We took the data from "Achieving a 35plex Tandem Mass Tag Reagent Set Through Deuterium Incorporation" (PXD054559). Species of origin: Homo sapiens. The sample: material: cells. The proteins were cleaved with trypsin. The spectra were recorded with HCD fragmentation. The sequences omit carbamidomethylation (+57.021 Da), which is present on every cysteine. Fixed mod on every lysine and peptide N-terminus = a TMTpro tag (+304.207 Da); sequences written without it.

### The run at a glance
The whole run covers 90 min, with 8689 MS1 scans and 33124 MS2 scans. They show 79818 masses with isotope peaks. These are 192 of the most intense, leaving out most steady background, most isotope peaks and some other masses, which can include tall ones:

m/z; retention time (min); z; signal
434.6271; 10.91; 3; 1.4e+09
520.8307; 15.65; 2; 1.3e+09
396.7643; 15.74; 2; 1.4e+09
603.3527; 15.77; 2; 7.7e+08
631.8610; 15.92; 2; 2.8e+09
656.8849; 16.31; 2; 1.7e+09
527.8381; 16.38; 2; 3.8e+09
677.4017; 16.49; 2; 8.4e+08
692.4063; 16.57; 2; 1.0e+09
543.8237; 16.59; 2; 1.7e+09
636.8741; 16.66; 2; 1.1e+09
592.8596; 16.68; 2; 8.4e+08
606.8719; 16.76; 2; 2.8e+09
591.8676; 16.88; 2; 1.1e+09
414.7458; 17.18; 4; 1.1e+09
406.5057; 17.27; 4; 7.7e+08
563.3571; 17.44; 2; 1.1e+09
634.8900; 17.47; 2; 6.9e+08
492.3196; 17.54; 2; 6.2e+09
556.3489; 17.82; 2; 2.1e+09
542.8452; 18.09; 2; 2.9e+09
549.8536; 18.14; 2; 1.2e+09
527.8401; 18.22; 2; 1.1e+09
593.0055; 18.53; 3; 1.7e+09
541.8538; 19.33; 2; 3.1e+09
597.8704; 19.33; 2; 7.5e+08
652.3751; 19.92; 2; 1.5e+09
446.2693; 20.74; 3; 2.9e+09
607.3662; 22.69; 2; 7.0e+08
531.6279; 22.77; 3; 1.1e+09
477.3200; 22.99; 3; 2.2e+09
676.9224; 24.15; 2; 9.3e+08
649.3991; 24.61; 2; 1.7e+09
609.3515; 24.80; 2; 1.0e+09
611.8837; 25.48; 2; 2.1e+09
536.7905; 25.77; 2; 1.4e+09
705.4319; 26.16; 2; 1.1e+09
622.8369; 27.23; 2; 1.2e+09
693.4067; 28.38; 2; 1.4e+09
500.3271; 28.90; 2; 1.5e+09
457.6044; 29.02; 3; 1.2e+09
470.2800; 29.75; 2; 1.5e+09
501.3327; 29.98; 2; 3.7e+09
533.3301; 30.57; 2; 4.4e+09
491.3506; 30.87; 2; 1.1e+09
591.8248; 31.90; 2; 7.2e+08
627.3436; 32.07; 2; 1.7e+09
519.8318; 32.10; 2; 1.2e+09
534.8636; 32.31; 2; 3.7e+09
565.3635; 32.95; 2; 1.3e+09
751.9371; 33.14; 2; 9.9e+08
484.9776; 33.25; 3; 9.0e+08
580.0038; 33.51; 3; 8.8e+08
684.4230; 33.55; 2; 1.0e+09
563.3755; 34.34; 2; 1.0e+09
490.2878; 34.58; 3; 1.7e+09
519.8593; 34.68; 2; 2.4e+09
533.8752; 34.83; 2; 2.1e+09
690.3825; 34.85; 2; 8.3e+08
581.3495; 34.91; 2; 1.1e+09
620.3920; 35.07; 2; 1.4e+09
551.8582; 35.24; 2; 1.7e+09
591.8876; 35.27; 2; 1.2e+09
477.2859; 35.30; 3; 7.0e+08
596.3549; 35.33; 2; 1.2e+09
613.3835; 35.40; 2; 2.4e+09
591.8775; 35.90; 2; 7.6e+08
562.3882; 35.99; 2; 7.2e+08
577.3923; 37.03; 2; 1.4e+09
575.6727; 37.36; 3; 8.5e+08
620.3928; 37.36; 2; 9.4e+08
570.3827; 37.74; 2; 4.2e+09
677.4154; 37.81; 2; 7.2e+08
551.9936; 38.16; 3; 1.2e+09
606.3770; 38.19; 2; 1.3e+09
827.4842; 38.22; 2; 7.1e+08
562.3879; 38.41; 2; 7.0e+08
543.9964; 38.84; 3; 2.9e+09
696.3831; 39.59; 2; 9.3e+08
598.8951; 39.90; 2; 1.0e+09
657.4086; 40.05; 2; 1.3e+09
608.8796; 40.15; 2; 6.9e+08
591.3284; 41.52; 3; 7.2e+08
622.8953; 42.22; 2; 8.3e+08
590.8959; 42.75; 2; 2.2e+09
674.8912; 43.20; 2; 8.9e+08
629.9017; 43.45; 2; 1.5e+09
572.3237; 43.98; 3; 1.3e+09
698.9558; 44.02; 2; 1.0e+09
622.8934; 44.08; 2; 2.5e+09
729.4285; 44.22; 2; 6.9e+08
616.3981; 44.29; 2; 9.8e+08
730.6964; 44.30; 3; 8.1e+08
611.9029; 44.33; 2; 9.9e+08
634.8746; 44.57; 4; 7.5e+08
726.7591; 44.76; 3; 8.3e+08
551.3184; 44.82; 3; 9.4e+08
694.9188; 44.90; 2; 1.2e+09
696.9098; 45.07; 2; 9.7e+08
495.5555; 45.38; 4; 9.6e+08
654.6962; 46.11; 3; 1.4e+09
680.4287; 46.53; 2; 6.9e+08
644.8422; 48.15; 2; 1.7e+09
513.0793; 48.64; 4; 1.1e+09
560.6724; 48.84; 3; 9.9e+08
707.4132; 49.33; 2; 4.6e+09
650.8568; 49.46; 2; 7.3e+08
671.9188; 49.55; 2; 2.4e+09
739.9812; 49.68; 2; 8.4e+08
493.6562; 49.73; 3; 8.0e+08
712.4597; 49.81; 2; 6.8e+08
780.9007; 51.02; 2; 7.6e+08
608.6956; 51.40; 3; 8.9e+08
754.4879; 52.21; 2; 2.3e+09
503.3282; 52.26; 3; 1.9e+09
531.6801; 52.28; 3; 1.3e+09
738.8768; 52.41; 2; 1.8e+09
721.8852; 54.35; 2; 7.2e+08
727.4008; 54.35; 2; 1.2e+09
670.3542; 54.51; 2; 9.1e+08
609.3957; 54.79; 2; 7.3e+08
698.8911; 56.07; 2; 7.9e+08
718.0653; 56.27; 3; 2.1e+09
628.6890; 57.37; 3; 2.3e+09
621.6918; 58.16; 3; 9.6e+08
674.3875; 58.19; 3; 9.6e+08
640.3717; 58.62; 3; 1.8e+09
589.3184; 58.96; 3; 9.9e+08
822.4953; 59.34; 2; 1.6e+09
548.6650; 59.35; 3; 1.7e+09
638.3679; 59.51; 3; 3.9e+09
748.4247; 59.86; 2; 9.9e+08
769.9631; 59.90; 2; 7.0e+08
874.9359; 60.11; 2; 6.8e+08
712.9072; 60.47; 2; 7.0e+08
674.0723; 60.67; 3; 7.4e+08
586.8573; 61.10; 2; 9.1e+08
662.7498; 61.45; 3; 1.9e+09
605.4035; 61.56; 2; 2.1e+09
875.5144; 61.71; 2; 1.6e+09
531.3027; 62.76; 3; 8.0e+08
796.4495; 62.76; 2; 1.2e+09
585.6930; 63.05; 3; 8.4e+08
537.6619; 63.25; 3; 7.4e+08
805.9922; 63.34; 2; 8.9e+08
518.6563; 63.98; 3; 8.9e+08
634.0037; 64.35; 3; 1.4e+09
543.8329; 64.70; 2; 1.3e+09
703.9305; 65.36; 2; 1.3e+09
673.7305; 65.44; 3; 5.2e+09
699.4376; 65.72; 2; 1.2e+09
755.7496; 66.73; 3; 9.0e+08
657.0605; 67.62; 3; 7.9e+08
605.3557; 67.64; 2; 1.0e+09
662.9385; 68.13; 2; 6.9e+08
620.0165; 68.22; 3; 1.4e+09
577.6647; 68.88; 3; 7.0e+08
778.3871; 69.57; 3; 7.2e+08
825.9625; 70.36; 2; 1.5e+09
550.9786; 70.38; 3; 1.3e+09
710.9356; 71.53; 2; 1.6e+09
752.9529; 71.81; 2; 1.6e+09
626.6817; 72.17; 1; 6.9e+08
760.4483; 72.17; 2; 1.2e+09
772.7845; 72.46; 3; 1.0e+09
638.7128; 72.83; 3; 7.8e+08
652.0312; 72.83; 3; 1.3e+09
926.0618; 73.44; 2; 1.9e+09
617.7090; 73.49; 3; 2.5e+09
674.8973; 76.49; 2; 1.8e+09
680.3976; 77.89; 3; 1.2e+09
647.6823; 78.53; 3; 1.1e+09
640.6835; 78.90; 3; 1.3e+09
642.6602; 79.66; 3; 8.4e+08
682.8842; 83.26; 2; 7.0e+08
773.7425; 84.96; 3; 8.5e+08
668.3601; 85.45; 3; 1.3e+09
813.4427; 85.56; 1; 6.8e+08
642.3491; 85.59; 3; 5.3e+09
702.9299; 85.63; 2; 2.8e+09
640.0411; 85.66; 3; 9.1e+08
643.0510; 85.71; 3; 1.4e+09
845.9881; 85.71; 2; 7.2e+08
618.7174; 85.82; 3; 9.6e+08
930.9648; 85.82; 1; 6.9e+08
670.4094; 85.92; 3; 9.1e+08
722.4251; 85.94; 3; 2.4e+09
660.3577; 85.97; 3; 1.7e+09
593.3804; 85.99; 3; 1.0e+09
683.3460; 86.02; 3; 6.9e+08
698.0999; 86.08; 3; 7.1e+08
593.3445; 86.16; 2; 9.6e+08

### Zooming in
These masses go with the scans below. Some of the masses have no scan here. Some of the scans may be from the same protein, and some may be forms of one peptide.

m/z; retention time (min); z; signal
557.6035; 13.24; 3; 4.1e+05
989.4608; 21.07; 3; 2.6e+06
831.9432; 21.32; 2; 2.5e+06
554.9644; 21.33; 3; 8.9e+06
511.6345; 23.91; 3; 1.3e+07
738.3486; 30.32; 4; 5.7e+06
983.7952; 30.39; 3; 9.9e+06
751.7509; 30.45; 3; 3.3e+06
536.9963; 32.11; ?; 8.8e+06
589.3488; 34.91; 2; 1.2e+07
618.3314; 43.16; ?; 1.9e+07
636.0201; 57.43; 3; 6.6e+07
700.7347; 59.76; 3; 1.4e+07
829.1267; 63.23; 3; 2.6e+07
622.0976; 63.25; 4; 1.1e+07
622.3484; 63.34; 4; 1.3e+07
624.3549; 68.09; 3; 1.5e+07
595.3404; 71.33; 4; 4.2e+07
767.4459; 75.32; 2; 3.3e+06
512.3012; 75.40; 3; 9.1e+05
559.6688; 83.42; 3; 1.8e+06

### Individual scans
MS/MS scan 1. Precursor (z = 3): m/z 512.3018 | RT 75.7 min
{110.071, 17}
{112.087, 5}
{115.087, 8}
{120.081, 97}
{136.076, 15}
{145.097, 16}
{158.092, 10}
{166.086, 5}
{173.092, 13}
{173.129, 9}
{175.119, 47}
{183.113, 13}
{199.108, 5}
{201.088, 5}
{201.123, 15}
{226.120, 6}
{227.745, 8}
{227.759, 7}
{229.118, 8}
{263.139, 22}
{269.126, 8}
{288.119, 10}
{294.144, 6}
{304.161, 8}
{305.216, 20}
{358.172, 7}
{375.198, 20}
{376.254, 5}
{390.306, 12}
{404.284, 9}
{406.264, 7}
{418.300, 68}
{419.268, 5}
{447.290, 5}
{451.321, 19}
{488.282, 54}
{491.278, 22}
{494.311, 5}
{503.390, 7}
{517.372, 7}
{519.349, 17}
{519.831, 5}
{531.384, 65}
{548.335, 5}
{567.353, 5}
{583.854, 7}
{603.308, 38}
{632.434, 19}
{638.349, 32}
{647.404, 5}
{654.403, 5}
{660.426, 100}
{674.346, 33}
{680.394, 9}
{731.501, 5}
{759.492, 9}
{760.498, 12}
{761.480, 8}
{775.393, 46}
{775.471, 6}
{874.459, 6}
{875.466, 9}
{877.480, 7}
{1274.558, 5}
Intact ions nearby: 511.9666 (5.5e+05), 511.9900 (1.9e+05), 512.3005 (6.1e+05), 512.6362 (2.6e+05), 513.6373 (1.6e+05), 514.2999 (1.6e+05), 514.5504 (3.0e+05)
Fragment annotation:
m/z 175.119: y(1)
m/z 304.161: y(2)
m/z 375.198: y(3)
m/z 488.282: y(4)
m/z 603.308: y(5)
m/z 674.346: y(6)
m/z 775.393: y(7)
m/z 874.459: y(8)
m/z 418.300: b(1)
m/z 531.384: b(2)
m/z 660.426: b(3)
m/z 759.492: b(4)
m/z 158.092: y(1)-NH3
m/z 358.172: y(3)-NH3
m/z 390.306: a(1)
m/z 503.390: a(2)
m/z 632.434: a(3)
m/z 731.501: a(4)
m/z 145.097: internal TA-CO
m/z 173.092: internal TA
m/z 173.129: internal VT-CO
m/z 183.113: internal VT-H2O
m/z 201.088: internal AE
m/z 201.123: internal VT
m/z 229.118: internal EV
m/z 288.119: internal TAD
m/z 112.087: imm. R-NH3
m/z 305.216: whole tag
m/z 760.498: b(4) isotope
m/z 875.466: y(8) isotope
Leading candidate: LLEVTADLAER via the M+1 peak
Confidence: 0.99
Close rivals: none
From: Smoothelin (SMTN, P53814)

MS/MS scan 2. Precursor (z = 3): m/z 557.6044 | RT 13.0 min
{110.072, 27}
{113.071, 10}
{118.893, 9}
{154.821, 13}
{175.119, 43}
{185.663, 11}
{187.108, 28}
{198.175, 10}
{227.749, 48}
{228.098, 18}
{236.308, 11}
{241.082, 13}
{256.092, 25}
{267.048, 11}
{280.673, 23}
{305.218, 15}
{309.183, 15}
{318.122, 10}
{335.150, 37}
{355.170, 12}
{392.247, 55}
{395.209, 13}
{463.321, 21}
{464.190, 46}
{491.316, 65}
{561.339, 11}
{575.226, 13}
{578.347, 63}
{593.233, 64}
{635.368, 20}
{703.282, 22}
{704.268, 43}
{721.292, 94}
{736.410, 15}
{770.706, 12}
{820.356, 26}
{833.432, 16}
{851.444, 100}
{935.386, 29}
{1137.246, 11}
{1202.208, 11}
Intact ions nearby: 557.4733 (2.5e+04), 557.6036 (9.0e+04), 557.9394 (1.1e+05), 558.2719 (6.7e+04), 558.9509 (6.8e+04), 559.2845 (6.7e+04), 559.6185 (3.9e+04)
Fragment annotation:
m/z 175.119: y(1)
m/z 335.150: y(2)
m/z 464.190: y(3)
m/z 593.233: y(4)
m/z 721.292: y(5)
m/z 820.356: y(6)
m/z 935.386: y(7)
m/z 392.247: b(1)
m/z 491.316: b(2)
m/z 578.347: b(3)
m/z 635.368: b(4)
m/z 736.410: b(5)
m/z 851.444: b(6)
m/z 318.122: y(2)-NH3
m/z 575.226: y(4)-H2O
m/z 703.282: y(5)-H2O
m/z 704.268: y(5)-NH3
m/z 833.432: b(6)-H2O
m/z 463.321: a(2)
m/z 187.108: internal VS
Leading candidate: SVSGTDVQEECR
Confidence: 0.99
Close rivals: none
From: Nuclear autoantigenic sperm protein (NASP, P49321)

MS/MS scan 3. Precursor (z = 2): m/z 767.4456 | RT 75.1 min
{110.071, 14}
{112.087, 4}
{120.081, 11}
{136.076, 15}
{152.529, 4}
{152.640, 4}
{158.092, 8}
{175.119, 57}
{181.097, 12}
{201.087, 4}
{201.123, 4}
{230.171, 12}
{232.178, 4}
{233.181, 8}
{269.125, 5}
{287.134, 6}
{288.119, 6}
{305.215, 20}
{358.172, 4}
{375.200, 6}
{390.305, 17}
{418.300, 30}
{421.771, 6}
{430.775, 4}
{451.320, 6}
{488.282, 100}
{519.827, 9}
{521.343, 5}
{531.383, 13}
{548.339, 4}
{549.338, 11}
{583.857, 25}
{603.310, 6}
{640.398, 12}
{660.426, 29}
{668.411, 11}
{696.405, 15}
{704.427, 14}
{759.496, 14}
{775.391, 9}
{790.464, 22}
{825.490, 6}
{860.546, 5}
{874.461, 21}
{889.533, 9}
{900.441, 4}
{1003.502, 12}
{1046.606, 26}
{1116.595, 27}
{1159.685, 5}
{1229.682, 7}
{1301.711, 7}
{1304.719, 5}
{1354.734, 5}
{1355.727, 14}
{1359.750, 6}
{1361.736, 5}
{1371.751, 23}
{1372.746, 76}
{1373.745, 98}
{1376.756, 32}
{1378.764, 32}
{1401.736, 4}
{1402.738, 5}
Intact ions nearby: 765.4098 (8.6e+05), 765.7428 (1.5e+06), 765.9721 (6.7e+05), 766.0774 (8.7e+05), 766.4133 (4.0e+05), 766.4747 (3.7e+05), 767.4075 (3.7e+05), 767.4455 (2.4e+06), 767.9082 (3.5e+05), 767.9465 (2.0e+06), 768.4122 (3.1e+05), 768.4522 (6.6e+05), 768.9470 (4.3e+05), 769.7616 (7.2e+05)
Fragment annotation:
m/z 175.119: y(1)
m/z 375.200: y(3)
m/z 488.282: y(4)
m/z 603.310: y(5)
m/z 775.391: y(7)
m/z 874.461: y(8)
m/z 1003.502: y(9)
m/z 1116.595: y(10)
m/z 418.300: b(1)
m/z 531.383: b(2)
m/z 660.426: b(3)
m/z 759.496: b(4)
m/z 860.546: b(5)
m/z 1046.606: b(7)
m/z 1159.685: b(8)
m/z 1359.750: b(10)
m/z 158.092: y(1)-NH3
m/z 287.134: y(2)-NH3
m/z 358.172: y(3)-NH3
m/z 390.305: a(1)
m/z 288.119: internal TAD
m/z 112.087: imm. R-NH3
m/z 305.215: whole tag
Leading candidate: LLEVTADLAER
Confidence: 0.99
Close rivals: none
From: Smoothelin (SMTN, P53814)

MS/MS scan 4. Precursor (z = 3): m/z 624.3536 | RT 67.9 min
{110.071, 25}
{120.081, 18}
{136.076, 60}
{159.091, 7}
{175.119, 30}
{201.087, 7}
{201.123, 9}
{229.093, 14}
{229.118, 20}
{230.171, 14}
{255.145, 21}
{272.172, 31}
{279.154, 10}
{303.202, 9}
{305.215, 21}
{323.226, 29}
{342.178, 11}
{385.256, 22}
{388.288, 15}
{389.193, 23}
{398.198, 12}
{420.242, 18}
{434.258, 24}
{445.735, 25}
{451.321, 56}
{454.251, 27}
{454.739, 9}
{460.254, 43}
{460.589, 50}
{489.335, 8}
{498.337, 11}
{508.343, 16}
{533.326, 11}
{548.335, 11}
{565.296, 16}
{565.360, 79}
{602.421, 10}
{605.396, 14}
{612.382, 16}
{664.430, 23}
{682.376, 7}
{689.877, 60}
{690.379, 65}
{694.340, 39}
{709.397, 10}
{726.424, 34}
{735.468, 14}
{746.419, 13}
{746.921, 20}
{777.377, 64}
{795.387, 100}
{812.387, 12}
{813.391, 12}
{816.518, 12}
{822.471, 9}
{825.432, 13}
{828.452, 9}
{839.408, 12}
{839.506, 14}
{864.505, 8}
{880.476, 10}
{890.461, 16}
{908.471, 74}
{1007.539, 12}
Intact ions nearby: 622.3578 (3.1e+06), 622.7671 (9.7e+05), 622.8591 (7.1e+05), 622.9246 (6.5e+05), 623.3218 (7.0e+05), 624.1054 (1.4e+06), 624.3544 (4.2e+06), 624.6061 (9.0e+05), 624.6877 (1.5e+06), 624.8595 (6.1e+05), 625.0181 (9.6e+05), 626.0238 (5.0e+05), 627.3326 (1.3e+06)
Fragment annotation:
m/z 451.321: y(1)
m/z 565.360: y(2)
m/z 664.430: y(3)
m/z 735.468: y(4)
m/z 864.505: y(5)
m/z 434.258: b(1)
m/z 565.296: b(2)
m/z 694.340: b(3)
m/z 795.387: b(4)
m/z 908.471: b(5)
m/z 1007.539: b(6)
m/z 548.335: y(2)-NH3
m/z 777.377: b(4)-H2O
m/z 890.461: b(5)-H2O
m/z 880.476: a(5)
m/z 305.215: whole tag
Leading candidate: EMETLVEAVNK
Confidence: 0.99
Close rivals: none
From: Transcriptional repressor NF-X1 (NFX1, Q12986)

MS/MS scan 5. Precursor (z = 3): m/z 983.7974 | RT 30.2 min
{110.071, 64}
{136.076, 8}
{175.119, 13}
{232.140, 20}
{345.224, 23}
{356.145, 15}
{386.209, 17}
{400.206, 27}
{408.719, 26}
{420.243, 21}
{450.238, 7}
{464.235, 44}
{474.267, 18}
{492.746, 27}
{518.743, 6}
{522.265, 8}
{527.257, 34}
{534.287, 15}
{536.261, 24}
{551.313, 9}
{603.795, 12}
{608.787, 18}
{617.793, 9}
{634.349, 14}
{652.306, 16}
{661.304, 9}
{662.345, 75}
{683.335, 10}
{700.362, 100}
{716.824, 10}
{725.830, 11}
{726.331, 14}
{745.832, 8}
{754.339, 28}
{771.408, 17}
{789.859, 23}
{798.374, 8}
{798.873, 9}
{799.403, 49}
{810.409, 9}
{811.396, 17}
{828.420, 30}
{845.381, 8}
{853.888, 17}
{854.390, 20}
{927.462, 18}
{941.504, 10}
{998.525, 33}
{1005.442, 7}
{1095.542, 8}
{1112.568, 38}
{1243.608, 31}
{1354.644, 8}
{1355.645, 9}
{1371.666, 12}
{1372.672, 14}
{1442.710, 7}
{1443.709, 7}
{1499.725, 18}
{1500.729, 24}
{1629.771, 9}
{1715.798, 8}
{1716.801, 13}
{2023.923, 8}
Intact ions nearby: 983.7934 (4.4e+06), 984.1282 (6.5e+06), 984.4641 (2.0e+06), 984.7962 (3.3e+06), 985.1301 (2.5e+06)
Fragment annotation:
m/z 175.119: y(1)
m/z 232.140: y(2)
m/z 345.224: y(3)
m/z 474.267: y(4)
m/z 700.362: y(6)
m/z 828.420: y(7)
m/z 941.504: y(8)
m/z 998.525: y(9)
m/z 1112.568: y(10)
m/z 1243.608: y(11)
m/z 1371.666: y(12)
m/z 1442.710: y(13)
m/z 1499.725: y(14)
m/z 1715.798: y(16)
m/z 420.243: b(1)
m/z 534.287: b(2)
m/z 662.345: b(3)
m/z 799.403: b(4)
m/z 400.206: b(4)++
m/z 927.462: b(5)
m/z 464.235: b(5)++
m/z 492.746: b(6)++
m/z 536.261: b(7)++
m/z 617.793: b(8)++
m/z 661.304: b(9)++
m/z 725.830: b(10)++
m/z 754.339: b(11)++
m/z 789.859: b(12)++
m/z 853.888: b(13)++
m/z 683.335: y(6)-NH3
m/z 810.409: y(7)-H2O
m/z 811.396: y(7)-NH3
m/z 1095.542: y(10)-NH3
m/z 1354.644: y(12)-NH3
m/z 527.257: b(7)-H2O++
m/z 608.787: b(8)-H2O++
m/z 652.306: b(9)-H2O++
m/z 716.824: b(10)-H2O++
m/z 745.832: b(11)-NH3++
m/z 845.381: b(13)-NH3++
m/z 634.349: a(3)
m/z 771.408: a(4)
m/z 356.145: internal PEE
m/z 110.071: imm. H
m/z 136.076: imm. Y
m/z 726.331: b(10)++ isotope
m/z 854.390: b(13)++ isotope
m/z 1355.645: y(12)-NH3 isotope
m/z 1372.672: y(12) isotope
m/z 1443.709: y(13) isotope
m/z 1500.729: y(14) isotope
m/z 1716.801: y(16) isotope
Leading candidate: DNQHQGSYSEGAQMNGIQPEEIGR
Confidence: 0.99
Close rivals: none
From: General vesicular transport factor p115 (USO1, O60763)

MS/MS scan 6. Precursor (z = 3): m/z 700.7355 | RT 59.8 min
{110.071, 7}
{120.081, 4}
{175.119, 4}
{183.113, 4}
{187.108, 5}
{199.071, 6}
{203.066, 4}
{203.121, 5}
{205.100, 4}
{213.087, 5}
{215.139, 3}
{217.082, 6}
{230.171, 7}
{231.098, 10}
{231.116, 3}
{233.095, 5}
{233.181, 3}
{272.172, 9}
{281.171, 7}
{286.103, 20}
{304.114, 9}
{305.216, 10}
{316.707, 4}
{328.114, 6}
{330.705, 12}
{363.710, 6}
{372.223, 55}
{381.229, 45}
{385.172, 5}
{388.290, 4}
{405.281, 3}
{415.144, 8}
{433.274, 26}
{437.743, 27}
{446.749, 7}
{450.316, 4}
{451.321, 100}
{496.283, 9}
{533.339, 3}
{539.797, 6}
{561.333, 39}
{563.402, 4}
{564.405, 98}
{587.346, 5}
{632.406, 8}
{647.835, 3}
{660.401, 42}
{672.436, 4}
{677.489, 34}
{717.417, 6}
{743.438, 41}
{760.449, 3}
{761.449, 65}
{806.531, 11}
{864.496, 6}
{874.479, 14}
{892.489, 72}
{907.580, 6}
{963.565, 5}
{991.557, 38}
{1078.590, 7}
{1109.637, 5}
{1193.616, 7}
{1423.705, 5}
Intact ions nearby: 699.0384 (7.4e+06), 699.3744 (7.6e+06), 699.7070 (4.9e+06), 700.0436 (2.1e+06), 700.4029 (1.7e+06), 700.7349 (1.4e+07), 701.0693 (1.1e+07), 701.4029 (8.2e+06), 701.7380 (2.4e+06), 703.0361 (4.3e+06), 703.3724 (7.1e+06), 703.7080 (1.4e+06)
Fragment annotation:
m/z 451.321: y(1)
m/z 564.405: y(2)
m/z 677.489: y(3)
m/z 806.531: y(4)
m/z 907.580: y(5)
m/z 1109.637: y(7)
m/z 433.274: b(1)
m/z 561.333: b(2)
m/z 660.401: b(3)
m/z 761.449: b(4)
m/z 892.489: b(5)
m/z 991.557: b(6)
m/z 1078.590: b(7)
m/z 1193.616: b(8)
m/z 1423.705: b(10)
m/z 743.438: b(4)-H2O
m/z 874.479: b(5)-H2O
m/z 405.281: a(1)
m/z 533.339: a(2)
m/z 632.406: a(3)
m/z 864.496: a(5)
m/z 963.565: a(6)
m/z 187.108: internal VS
m/z 199.071: internal DT-H2O
m/z 203.066: internal SD
m/z 203.121: internal MV-CO
m/z 205.100: internal TM-CO
m/z 213.087: internal TE-H2O
m/z 217.082: internal DT
m/z 231.098: internal TE
m/z 231.116: internal MV
m/z 233.095: internal TM
m/z 286.103: internal SDT-H2O
m/z 304.114: internal SDT
m/z 305.216: whole tag
Leading candidate: QQVTMVSDTEILK
Confidence: 0.99
Close rivals: none
From: Constitutive coactivator of peroxisome proliferator-activated receptor gamma (FAM120B, Q96EK7)

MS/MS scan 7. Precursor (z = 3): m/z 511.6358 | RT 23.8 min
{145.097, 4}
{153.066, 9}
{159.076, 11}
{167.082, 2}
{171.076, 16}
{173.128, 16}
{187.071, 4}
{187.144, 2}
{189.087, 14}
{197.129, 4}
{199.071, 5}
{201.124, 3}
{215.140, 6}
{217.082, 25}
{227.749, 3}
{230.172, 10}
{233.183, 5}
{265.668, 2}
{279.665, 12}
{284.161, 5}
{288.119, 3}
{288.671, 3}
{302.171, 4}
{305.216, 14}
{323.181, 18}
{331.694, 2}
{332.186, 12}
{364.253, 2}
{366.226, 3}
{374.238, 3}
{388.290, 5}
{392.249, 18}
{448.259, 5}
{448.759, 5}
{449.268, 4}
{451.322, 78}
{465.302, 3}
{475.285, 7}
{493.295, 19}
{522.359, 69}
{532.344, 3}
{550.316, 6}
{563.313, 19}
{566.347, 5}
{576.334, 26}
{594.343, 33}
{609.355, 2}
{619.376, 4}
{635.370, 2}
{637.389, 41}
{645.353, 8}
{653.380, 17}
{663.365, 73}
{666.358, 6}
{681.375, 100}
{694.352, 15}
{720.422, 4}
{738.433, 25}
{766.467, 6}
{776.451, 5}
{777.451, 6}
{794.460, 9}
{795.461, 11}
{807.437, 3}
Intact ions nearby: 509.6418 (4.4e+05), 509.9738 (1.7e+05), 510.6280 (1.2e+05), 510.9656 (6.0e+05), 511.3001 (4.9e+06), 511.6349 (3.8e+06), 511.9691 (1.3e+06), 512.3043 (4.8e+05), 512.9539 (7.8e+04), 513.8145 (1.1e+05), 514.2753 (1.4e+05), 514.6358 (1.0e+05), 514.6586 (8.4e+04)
Fragment annotation:
m/z 451.322: y(1)
m/z 522.359: y(2)
m/z 637.389: y(3)
m/z 738.433: y(4)
m/z 392.249: b(1)
m/z 493.295: b(2)
m/z 594.343: b(3)
m/z 681.375: b(4)
m/z 794.460: b(5)
m/z 619.376: y(3)-H2O
m/z 720.422: y(4)-H2O
m/z 475.285: b(2)-H2O
m/z 576.334: b(3)-H2O
m/z 663.365: b(4)-H2O
m/z 776.451: b(5)-H2O
m/z 364.253: a(1)
m/z 465.302: a(2)
m/z 566.347: a(3)
m/z 653.380: a(4)
m/z 766.467: a(5)
m/z 159.076: internal DA-CO
m/z 171.076: internal TS-H2O
m/z 173.128: internal SI-CO
m/z 187.071: internal DA
m/z 187.144: internal IT-CO
m/z 189.087: internal TS
m/z 197.129: internal IT-H2O
m/z 199.071: internal TD-H2O
m/z 201.124: internal SI
m/z 215.140: internal IT
m/z 217.082: internal TD
m/z 284.161: internal TSI-H2O
m/z 288.119: internal TDA
m/z 302.171: internal TSI
m/z 305.216: whole tag
m/z 777.451: b(5)-H2O isotope
m/z 795.461: b(5) isotope
Leading candidate: STTSITDAK via the M+1 peak
Confidence: 0.99
Close rivals: none
From: Anillin (ANLN, Q9NQW6)

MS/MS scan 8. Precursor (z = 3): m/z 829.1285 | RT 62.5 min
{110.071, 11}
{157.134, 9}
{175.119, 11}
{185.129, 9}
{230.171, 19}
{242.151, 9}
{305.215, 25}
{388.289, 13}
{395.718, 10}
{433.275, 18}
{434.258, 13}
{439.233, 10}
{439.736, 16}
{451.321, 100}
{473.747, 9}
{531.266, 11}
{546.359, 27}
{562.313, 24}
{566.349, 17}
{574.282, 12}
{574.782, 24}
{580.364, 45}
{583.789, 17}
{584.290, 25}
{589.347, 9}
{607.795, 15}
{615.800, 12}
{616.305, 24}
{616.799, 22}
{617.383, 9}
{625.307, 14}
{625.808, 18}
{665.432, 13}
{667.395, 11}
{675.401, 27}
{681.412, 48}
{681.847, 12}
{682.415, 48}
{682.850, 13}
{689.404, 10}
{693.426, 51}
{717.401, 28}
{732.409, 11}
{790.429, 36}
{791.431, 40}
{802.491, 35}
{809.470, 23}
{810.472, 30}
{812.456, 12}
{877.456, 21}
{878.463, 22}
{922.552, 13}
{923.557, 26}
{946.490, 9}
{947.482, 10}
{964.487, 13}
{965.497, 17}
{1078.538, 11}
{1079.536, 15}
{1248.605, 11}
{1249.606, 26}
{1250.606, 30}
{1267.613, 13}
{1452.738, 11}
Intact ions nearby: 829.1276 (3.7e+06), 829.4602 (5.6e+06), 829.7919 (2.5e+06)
Fragment annotation:
m/z 451.321: y(1)
m/z 580.364: y(2)
m/z 681.412: y(3)
m/z 809.470: y(4)
m/z 922.552: y(5)
m/z 434.258: b(1)
m/z 562.313: b(2)
m/z 675.401: b(3)
m/z 790.429: b(4)
m/z 877.456: b(5)
m/z 964.487: b(6)
m/z 1078.538: b(7)
m/z 946.490: b(6)-H2O
m/z 1248.605: b(9)-H2O
m/z 305.215: whole tag
m/z 878.463: b(5) isotope
Leading candidate: EQLDSSNSTIAILQTEK
Confidence: 0.99
Close rivals: none
From: General vesicular transport factor p115 (USO1, O60763)

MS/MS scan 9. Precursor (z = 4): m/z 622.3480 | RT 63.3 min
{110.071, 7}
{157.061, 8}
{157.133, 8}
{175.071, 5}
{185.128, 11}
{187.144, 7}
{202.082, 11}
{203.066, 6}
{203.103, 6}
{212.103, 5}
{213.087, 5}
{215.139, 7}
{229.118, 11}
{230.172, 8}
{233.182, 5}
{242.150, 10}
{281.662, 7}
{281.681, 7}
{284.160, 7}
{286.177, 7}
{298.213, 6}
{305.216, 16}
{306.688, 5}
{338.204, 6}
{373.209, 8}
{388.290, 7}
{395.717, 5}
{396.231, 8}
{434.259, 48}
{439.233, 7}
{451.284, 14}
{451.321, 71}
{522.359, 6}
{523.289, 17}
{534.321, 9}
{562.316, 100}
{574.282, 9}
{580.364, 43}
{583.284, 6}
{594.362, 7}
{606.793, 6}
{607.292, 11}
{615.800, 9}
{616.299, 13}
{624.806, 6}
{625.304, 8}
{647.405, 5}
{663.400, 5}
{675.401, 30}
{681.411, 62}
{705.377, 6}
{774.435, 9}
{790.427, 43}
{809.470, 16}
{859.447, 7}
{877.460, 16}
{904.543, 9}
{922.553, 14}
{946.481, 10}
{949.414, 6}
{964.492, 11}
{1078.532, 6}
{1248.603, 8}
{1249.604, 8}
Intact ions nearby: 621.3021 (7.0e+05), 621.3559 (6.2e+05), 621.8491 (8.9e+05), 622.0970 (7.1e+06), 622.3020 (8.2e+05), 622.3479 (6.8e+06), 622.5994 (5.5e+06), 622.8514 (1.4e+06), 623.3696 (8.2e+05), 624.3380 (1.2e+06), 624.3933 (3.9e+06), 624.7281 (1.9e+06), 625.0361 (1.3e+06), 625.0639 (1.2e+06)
Fragment annotation:
m/z 451.321: y(1)
m/z 580.364: y(2)
m/z 681.411: y(3)
m/z 809.470: y(4)
m/z 922.553: y(5)
m/z 434.259: b(1)
m/z 562.316: b(2)
m/z 675.401: b(3)
m/z 790.427: b(4)
m/z 877.460: b(5)
m/z 964.492: b(6)
m/z 1078.532: b(7)
m/z 281.681: y(2)-H2O++
m/z 663.400: y(3)-H2O
m/z 396.231: y(4)-H2O++
m/z 904.543: y(5)-H2O
m/z 859.447: b(5)-H2O
m/z 946.481: b(6)-H2O
m/z 1248.603: b(9)-H2O
m/z 534.321: a(2)
m/z 647.405: a(3)
m/z 157.061: internal SS-H2O
m/z 157.133: internal IA-CO
m/z 175.071: internal SS
m/z 185.128: internal IA
m/z 187.144: internal TI-CO
m/z 202.082: internal SN
m/z 203.066: internal DS
m/z 215.139: internal TI
m/z 229.118: internal LD
m/z 242.150: internal QL
m/z 286.177: internal TIA
m/z 298.213: internal IAI
m/z 373.209: internal STIA
m/z 305.216: whole tag
m/z 1249.604: b(9)-H2O isotope
Leading candidate: EQLDSSNSTIAILQTEK via the M+1 peak
Confidence: 0.99
Close rivals: none
From: General vesicular transport factor p115 (USO1, O60763)

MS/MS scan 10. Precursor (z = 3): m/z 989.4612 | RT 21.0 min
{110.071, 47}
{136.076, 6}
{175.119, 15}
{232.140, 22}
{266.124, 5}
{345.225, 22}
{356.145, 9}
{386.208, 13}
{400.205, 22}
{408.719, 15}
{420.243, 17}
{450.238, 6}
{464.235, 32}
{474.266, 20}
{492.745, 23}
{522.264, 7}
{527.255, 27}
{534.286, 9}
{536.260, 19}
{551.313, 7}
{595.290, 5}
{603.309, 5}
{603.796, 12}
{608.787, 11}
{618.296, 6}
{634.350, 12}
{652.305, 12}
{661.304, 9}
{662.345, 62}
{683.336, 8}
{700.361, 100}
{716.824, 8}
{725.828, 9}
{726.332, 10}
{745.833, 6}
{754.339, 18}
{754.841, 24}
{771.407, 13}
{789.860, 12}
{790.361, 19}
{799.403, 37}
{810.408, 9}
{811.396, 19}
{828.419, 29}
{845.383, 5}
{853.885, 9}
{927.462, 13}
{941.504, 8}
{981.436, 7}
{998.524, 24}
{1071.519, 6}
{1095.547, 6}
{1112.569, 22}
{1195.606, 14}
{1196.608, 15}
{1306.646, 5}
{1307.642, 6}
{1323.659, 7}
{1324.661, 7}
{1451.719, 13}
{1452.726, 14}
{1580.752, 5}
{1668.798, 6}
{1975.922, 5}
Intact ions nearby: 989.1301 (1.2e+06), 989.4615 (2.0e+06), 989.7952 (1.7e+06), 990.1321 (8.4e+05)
Fragment annotation:
m/z 175.119: y(1)
m/z 232.140: y(2)
m/z 345.225: y(3)
m/z 474.266: y(4)
m/z 603.309: y(5)
m/z 700.361: y(6)
m/z 828.419: y(7)
m/z 941.504: y(8)
m/z 998.524: y(9)
m/z 1112.569: y(10)
m/z 420.243: b(1)
m/z 534.286: b(2)
m/z 662.345: b(3)
m/z 799.403: b(4)
m/z 400.205: b(4)++
m/z 927.462: b(5)
m/z 464.235: b(5)++
m/z 492.745: b(6)++
m/z 1071.519: b(7)
m/z 536.260: b(7)++
m/z 661.304: b(9)++
m/z 725.828: b(10)++
m/z 754.339: b(11)++
m/z 789.860: b(12)++
m/z 853.885: b(13)++
m/z 683.336: y(6)-NH3
m/z 810.408: y(7)-H2O
m/z 811.396: y(7)-NH3
m/z 1095.547: y(10)-NH3
m/z 1195.606: y(11)-CH4SO
m/z 1323.659: y(12)-CH4SO
m/z 1451.719: y(14)-CH4SO
m/z 527.255: b(7)-H2O++
m/z 608.787: b(8)-H2O++
m/z 652.305: b(9)-H2O++
m/z 716.824: b(10)-H2O++
m/z 745.833: b(11)-NH3++
m/z 634.350: a(3)
m/z 771.407: a(4)
m/z 266.124: internal QH
m/z 356.145: internal PEE
m/z 110.071: imm. H
m/z 136.076: imm. Y
m/z 726.332: b(10)++ isotope
m/z 754.841: b(11)++ isotope
m/z 790.361: b(12)++ isotope
m/z 1196.608: y(11)-CH4SO isotope
m/z 1324.661: y(12)-CH4SO isotope
m/z 1452.726: y(14)-CH4SO isotope
Leading candidate: DNQHQGSYSEGAQM(+15.99)NGIQPEEIGR via the M+1 peak
Confidence: 0.98
Close rivals: none
From: General vesicular transport factor p115 (USO1, O60763)

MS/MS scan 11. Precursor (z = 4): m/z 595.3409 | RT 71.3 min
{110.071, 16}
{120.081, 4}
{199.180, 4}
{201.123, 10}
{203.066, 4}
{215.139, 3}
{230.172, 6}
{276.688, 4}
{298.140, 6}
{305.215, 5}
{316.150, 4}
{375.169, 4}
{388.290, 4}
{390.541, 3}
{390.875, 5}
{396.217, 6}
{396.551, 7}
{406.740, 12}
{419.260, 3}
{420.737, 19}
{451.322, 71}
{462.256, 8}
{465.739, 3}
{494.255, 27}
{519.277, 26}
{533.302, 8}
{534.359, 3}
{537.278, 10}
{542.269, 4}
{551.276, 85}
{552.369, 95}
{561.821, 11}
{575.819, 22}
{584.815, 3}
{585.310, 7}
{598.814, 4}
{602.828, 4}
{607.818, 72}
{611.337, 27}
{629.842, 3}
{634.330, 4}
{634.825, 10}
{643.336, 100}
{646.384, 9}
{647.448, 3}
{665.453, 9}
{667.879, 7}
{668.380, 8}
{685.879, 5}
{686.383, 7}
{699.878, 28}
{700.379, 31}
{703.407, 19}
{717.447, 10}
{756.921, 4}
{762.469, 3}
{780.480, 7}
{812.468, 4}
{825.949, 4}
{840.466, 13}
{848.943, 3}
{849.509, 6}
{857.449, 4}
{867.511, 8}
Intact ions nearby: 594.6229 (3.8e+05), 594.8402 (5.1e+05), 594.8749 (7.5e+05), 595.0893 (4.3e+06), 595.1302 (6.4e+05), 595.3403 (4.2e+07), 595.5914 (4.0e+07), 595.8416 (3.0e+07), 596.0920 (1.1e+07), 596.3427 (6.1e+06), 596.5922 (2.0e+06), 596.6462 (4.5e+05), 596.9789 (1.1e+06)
Fragment annotation:
m/z 451.322: y(1)
m/z 552.369: y(2)
m/z 276.688: y(2)++
m/z 665.453: y(3)
m/z 780.480: y(4)
m/z 867.511: y(5)
m/z 419.260: b(1)
m/z 533.302: b(3)
m/z 646.384: b(4)
m/z 703.407: b(5)
m/z 840.466: b(6)
m/z 420.737: b(6)++
m/z 494.255: b(7)++
m/z 551.276: b(8)++
m/z 607.818: b(9)++
m/z 643.336: b(10)++
m/z 699.878: b(11)++
m/z 857.449: b(14)++
m/z 534.359: y(2)-H2O
m/z 647.448: y(3)-H2O
m/z 762.469: y(4)-H2O
m/z 849.509: y(5)-H2O
m/z 686.383: b(5)-NH3
m/z 542.269: b(8)-H2O++
m/z 598.814: b(9)-H2O++
m/z 634.330: b(10)-H2O++
m/z 634.825: b(10)-NH3++
m/z 848.943: b(14)-NH3++
m/z 812.468: a(6)
m/z 201.123: internal LS
m/z 203.066: internal SD
m/z 215.139: internal LT
m/z 298.140: internal LSD-H2O
m/z 316.150: internal LSD
m/z 375.169: internal M(+15.99)NI
m/z 110.071: imm. H
m/z 305.215: whole tag
m/z 700.379: b(11)++ isotope
Leading candidate: NGGLGHM(+15.99)NIALLSDLTK
Confidence: 0.99
Close rivals: none
From: Thioredoxin-dependent peroxide reductase, mitochondrial (PRDX3, P30048)

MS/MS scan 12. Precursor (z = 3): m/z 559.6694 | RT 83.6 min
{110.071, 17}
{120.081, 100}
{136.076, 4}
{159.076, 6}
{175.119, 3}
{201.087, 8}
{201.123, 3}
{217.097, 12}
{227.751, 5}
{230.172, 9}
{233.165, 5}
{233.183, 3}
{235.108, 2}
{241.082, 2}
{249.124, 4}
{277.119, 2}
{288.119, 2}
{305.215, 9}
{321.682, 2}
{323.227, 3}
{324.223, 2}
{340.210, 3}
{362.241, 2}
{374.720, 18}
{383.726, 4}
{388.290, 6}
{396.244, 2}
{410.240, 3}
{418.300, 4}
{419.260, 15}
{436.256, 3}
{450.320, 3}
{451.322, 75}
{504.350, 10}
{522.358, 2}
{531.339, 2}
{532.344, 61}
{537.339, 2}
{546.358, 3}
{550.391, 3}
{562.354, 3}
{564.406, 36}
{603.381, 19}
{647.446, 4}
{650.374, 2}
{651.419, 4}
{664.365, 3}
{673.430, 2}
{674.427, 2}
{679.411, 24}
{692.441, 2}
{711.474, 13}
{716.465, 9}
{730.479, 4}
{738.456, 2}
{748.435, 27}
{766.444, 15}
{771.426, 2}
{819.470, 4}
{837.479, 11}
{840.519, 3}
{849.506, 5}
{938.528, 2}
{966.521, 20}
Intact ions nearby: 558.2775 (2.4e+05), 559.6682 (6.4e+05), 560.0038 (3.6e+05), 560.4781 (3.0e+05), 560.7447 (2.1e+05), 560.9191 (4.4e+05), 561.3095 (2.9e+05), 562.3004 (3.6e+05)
Fragment annotation:
m/z 451.322: y(1)
m/z 564.406: y(2)
m/z 711.474: y(3)
m/z 840.519: y(4)
m/z 362.241: b(1)
m/z 419.260: b(2)
m/z 532.344: b(3)
m/z 679.411: b(4)
m/z 766.444: b(5)
m/z 837.479: b(6)
m/z 966.521: b(7)
m/z 748.435: b(5)-H2O
m/z 819.470: b(6)-H2O
m/z 504.350: a(3)
m/z 651.419: a(4)
m/z 938.528: a(7)
m/z 159.076: internal SA
m/z 201.087: internal AE
m/z 217.097: internal FS-H2O
m/z 235.108: internal FS
m/z 249.124: internal EF-CO
m/z 277.119: internal EF
m/z 288.119: internal SAE
m/z 120.081: imm. F
m/z 305.215: whole tag
Leading candidate: GGIFSAEFLK
Confidence: 0.99
Close rivals: none
From: BCL2/adenovirus E1B 19 kDa protein-interacting protein 3-like (BNIP3L, O60238) (or a close relative)

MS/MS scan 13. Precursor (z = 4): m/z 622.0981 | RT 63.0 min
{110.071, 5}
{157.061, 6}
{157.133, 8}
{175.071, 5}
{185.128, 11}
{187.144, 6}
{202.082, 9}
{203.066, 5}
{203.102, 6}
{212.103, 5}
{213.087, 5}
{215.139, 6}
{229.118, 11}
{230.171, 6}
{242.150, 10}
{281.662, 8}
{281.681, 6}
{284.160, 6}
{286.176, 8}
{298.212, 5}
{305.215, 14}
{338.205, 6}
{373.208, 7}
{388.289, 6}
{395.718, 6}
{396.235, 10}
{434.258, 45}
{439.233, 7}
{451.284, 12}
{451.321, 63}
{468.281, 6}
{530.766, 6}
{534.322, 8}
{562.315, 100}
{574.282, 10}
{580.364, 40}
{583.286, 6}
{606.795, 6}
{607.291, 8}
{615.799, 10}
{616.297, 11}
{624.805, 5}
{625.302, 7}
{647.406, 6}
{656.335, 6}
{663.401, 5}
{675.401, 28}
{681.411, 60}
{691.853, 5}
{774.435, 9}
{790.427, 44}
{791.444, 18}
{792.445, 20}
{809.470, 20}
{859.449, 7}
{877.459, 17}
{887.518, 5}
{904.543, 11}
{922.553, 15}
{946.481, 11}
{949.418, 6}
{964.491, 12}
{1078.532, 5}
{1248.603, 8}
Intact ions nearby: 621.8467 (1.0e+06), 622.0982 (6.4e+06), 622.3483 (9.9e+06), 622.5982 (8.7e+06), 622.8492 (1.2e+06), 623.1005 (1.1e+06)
Same neutral mass as scan 8, in a different charge state and at about the same time. Recurring here: that scan's b(5), b(6), b(7), y(1), y(2), y(3), y(4) and y(5).
Fragment annotation:
m/z 451.321: y(1)
m/z 580.364: y(2)
m/z 681.411: y(3)
m/z 809.470: y(4)
m/z 922.553: y(5)
m/z 434.258: b(1)
m/z 562.315: b(2)
m/z 675.401: b(3)
m/z 790.427: b(4)
m/z 877.459: b(5)
m/z 964.491: b(6)
m/z 1078.532: b(7)
m/z 281.681: y(2)-H2O++
m/z 663.401: y(3)-H2O
m/z 792.445: y(4)-NH3
m/z 396.235: y(4)-H2O++
m/z 904.543: y(5)-H2O
m/z 859.449: b(5)-H2O
m/z 946.481: b(6)-H2O
m/z 1248.603: b(9)-H2O
m/z 534.322: a(2)
m/z 647.406: a(3)
m/z 157.061: internal SS-H2O
m/z 157.133: internal IA-CO
m/z 175.071: internal SS
m/z 185.128: internal IA
m/z 187.144: internal TI-CO
m/z 202.082: internal SN
m/z 203.066: internal DS
m/z 215.139: internal TI
m/z 229.118: internal LD
m/z 242.150: internal QL
m/z 286.176: internal TIA
m/z 298.212: internal IAI
m/z 373.208: internal STIA
m/z 305.215: whole tag
Leading candidate: EQLDSSNSTIAILQTEK
Confidence: 0.99
Close rivals: none
From: General vesicular transport factor p115 (USO1, O60763)

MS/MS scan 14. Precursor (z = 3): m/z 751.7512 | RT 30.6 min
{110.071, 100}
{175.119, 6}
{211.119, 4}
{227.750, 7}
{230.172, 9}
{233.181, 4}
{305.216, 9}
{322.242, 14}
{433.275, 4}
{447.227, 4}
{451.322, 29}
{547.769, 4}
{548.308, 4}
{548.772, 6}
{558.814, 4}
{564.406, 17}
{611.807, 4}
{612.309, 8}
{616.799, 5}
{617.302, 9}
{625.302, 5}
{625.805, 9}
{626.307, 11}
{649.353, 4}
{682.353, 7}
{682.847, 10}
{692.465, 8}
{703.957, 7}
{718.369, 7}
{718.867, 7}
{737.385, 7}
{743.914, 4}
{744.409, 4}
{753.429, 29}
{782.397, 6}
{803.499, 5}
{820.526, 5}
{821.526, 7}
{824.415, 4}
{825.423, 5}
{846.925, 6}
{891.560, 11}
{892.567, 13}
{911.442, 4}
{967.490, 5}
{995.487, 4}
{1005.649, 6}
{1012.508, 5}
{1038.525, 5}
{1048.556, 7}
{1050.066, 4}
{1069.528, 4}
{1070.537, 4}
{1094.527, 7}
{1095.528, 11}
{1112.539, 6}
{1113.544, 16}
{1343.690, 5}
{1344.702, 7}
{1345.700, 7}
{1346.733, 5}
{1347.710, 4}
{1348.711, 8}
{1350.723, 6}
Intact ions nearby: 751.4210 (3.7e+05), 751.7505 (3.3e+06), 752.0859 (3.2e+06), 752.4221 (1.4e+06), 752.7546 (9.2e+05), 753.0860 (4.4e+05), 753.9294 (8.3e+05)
Fragment annotation:
m/z 451.322: y(1)
m/z 564.406: y(2)
m/z 692.465: y(3)
m/z 820.526: y(4)
m/z 891.560: y(5)
m/z 433.275: b(1)
m/z 548.308: b(2)
m/z 649.353: b(3)
m/z 1112.539: b(8)
m/z 625.302: b(9)++
m/z 803.499: y(4)-NH3
m/z 718.369: b(4)-H2O
m/z 1094.527: b(8)-H2O
m/z 1095.528: b(8)-NH3
m/z 616.799: b(9)-NH3++
m/z 110.071: imm. H
m/z 305.216: whole tag
Leading candidate: QDTSSSTTHLAQQLK
Confidence: 0.99
Close rivals: none
From: Anillin (ANLN, Q9NQW6)

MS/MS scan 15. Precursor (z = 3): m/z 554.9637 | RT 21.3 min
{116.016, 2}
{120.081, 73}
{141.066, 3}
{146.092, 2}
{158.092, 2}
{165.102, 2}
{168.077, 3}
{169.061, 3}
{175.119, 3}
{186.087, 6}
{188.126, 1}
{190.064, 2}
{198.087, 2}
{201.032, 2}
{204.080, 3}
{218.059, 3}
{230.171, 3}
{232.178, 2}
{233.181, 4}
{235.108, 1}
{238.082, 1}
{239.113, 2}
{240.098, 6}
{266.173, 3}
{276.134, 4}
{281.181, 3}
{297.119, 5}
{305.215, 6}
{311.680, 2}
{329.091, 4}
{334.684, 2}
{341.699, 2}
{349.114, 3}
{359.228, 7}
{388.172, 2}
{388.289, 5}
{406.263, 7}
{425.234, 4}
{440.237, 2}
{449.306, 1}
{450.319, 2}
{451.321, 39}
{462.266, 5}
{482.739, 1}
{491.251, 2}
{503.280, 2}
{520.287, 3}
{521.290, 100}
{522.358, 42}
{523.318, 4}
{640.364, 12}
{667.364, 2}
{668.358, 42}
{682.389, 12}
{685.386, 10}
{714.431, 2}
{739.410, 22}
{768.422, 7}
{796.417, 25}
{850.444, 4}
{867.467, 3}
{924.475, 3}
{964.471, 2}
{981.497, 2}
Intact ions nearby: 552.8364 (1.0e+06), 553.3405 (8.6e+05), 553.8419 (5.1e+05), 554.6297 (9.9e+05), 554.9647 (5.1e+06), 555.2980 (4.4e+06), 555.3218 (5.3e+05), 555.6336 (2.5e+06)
Fragment annotation:
m/z 451.321: y(1)
m/z 522.358: y(2)
m/z 682.389: y(3)
m/z 341.699: y(3)++
m/z 739.410: y(4)
m/z 867.467: y(5)
m/z 406.263: b(1)
m/z 521.290: b(2)
m/z 668.358: b(3)
m/z 796.417: b(4)
m/z 924.475: b(5)
m/z 981.497: b(6)
m/z 850.444: y(5)-NH3
m/z 503.280: b(2)-H2O
m/z 964.471: b(6)-NH3
m/z 640.364: a(3)
m/z 768.422: a(4)
m/z 158.092: internal QG-CO
m/z 186.087: internal QG
m/z 190.064: internal GC-CO
m/z 218.059: internal GC
m/z 276.134: internal FQ
m/z 120.081: imm. F
m/z 305.215: whole tag
Leading candidate: TDFQQGCAK
Confidence: 0.99
Close rivals: none
From: Persulfide dioxygenase ETHE1, mitochondrial (ETHE1, O95571)

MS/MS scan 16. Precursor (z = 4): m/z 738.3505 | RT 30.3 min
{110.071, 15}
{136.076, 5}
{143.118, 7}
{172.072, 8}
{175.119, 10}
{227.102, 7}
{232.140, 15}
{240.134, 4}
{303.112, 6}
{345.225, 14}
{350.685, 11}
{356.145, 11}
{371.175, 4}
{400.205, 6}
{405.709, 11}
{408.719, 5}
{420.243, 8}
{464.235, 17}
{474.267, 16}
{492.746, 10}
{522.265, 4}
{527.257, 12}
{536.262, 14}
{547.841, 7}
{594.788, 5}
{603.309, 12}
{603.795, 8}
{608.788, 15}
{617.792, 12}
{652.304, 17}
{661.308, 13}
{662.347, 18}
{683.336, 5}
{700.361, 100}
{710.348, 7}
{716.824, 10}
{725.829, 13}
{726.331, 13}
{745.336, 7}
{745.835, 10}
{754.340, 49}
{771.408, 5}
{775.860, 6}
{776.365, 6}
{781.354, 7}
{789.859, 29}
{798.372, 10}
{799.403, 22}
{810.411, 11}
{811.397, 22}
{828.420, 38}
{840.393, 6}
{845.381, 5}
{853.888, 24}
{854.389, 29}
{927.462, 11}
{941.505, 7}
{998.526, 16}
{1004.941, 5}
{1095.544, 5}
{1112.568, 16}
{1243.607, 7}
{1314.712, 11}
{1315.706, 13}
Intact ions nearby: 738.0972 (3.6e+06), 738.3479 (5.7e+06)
Fragment annotation:
m/z 175.119: y(1)
m/z 232.140: y(2)
m/z 345.225: y(3)
m/z 474.267: y(4)
m/z 603.309: y(5)
m/z 700.361: y(6)
m/z 350.685: y(6)++
m/z 828.420: y(7)
m/z 941.505: y(8)
m/z 998.526: y(9)
m/z 1112.568: y(10)
m/z 1243.607: y(11)
m/z 420.243: b(1)
m/z 662.347: b(3)
m/z 799.403: b(4)
m/z 400.205: b(4)++
m/z 927.462: b(5)
m/z 464.235: b(5)++
m/z 492.746: b(6)++
m/z 536.262: b(7)++
m/z 617.792: b(8)++
m/z 661.308: b(9)++
m/z 725.829: b(10)++
m/z 754.340: b(11)++
m/z 789.859: b(12)++
m/z 853.888: b(13)++
m/z 1004.941: b(16)++
m/z 683.336: y(6)-NH3
m/z 810.411: y(7)-H2O
m/z 811.397: y(7)-NH3
m/z 405.709: y(7)-H2O++
m/z 1095.544: y(10)-NH3
m/z 527.257: b(7)-H2O++
m/z 608.788: b(8)-H2O++
m/z 652.304: b(9)-H2O++
m/z 716.824: b(10)-H2O++
m/z 745.336: b(11)-H2O++
m/z 845.381: b(13)-NH3++
m/z 771.408: a(4)
m/z 172.072: internal NG
m/z 227.102: internal PE
m/z 303.112: internal MNG
m/z 356.145: internal PEE
m/z 110.071: imm. H
m/z 136.076: imm. Y
m/z 726.331: b(10)++ isotope
m/z 745.835: b(11)-H2O++ isotope
m/z 854.389: b(13)++ isotope
Leading candidate: DNQHQGSYSEGAQMNGIQPEEIGR via the M+1 peak
Confidence: 0.99
Close rivals: none
From: General vesicular transport factor p115 (USO1, O60763)

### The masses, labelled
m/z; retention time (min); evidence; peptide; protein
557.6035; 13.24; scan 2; SVSGTDVQEECR; NASP
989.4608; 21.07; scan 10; DNQHQGSYSEGAQM(+15.99)NGIQPEEIGR via the M+1 peak; USO1
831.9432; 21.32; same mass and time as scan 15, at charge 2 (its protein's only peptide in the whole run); TDFQQGCAK; ETHE1 (rests on one peptide)
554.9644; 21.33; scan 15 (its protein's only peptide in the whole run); TDFQQGCAK; ETHE1 (rests on one peptide)
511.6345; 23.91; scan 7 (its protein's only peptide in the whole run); STTSITDAK via the M+1 peak; ANLN (rests on one peptide)
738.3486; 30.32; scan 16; DNQHQGSYSEGAQMNGIQPEEIGR via the M+1 peak; USO1
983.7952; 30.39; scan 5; DNQHQGSYSEGAQMNGIQPEEIGR; USO1
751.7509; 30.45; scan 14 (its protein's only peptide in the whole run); QDTSSSTTHLAQQLK; ANLN (rests on one peptide)
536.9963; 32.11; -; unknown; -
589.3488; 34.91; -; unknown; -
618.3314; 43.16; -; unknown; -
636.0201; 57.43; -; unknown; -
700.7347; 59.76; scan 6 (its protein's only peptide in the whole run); QQVTMVSDTEILK; FAM120B (rests on one peptide)
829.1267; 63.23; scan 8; EQLDSSNSTIAILQTEK; USO1
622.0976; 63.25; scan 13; EQLDSSNSTIAILQTEK; USO1
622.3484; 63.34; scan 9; EQLDSSNSTIAILQTEK via the M+1 peak; USO1
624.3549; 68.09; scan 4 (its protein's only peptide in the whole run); EMETLVEAVNK; NFX1 (rests on one peptide)
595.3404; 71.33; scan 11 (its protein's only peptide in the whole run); NGGLGHM(+15.99)NIALLSDLTK; PRDX3 (rests on one peptide)
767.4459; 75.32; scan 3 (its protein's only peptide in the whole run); LLEVTADLAER; SMTN (rests on one peptide)
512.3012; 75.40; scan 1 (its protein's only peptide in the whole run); LLEVTADLAER via the M+1 peak; SMTN (rests on one peptide)
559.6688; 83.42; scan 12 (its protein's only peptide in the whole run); GGIFSAEFLK; BNIP3L (or a close relative) (rests on one peptide)

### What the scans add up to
- Scans 5, 8, 9, 10, 13 and 16: 2 peptides of General vesicular transport factor p115 (USO1, O60763). These scans cover residues 711-734 and 876-892 of its 962 residues.
- Scans 7 and 14: 2 peptides of Anillin (ANLN, Q9NQW6). These scans cover residues 299-307 and 414-428 of its 1124 residues.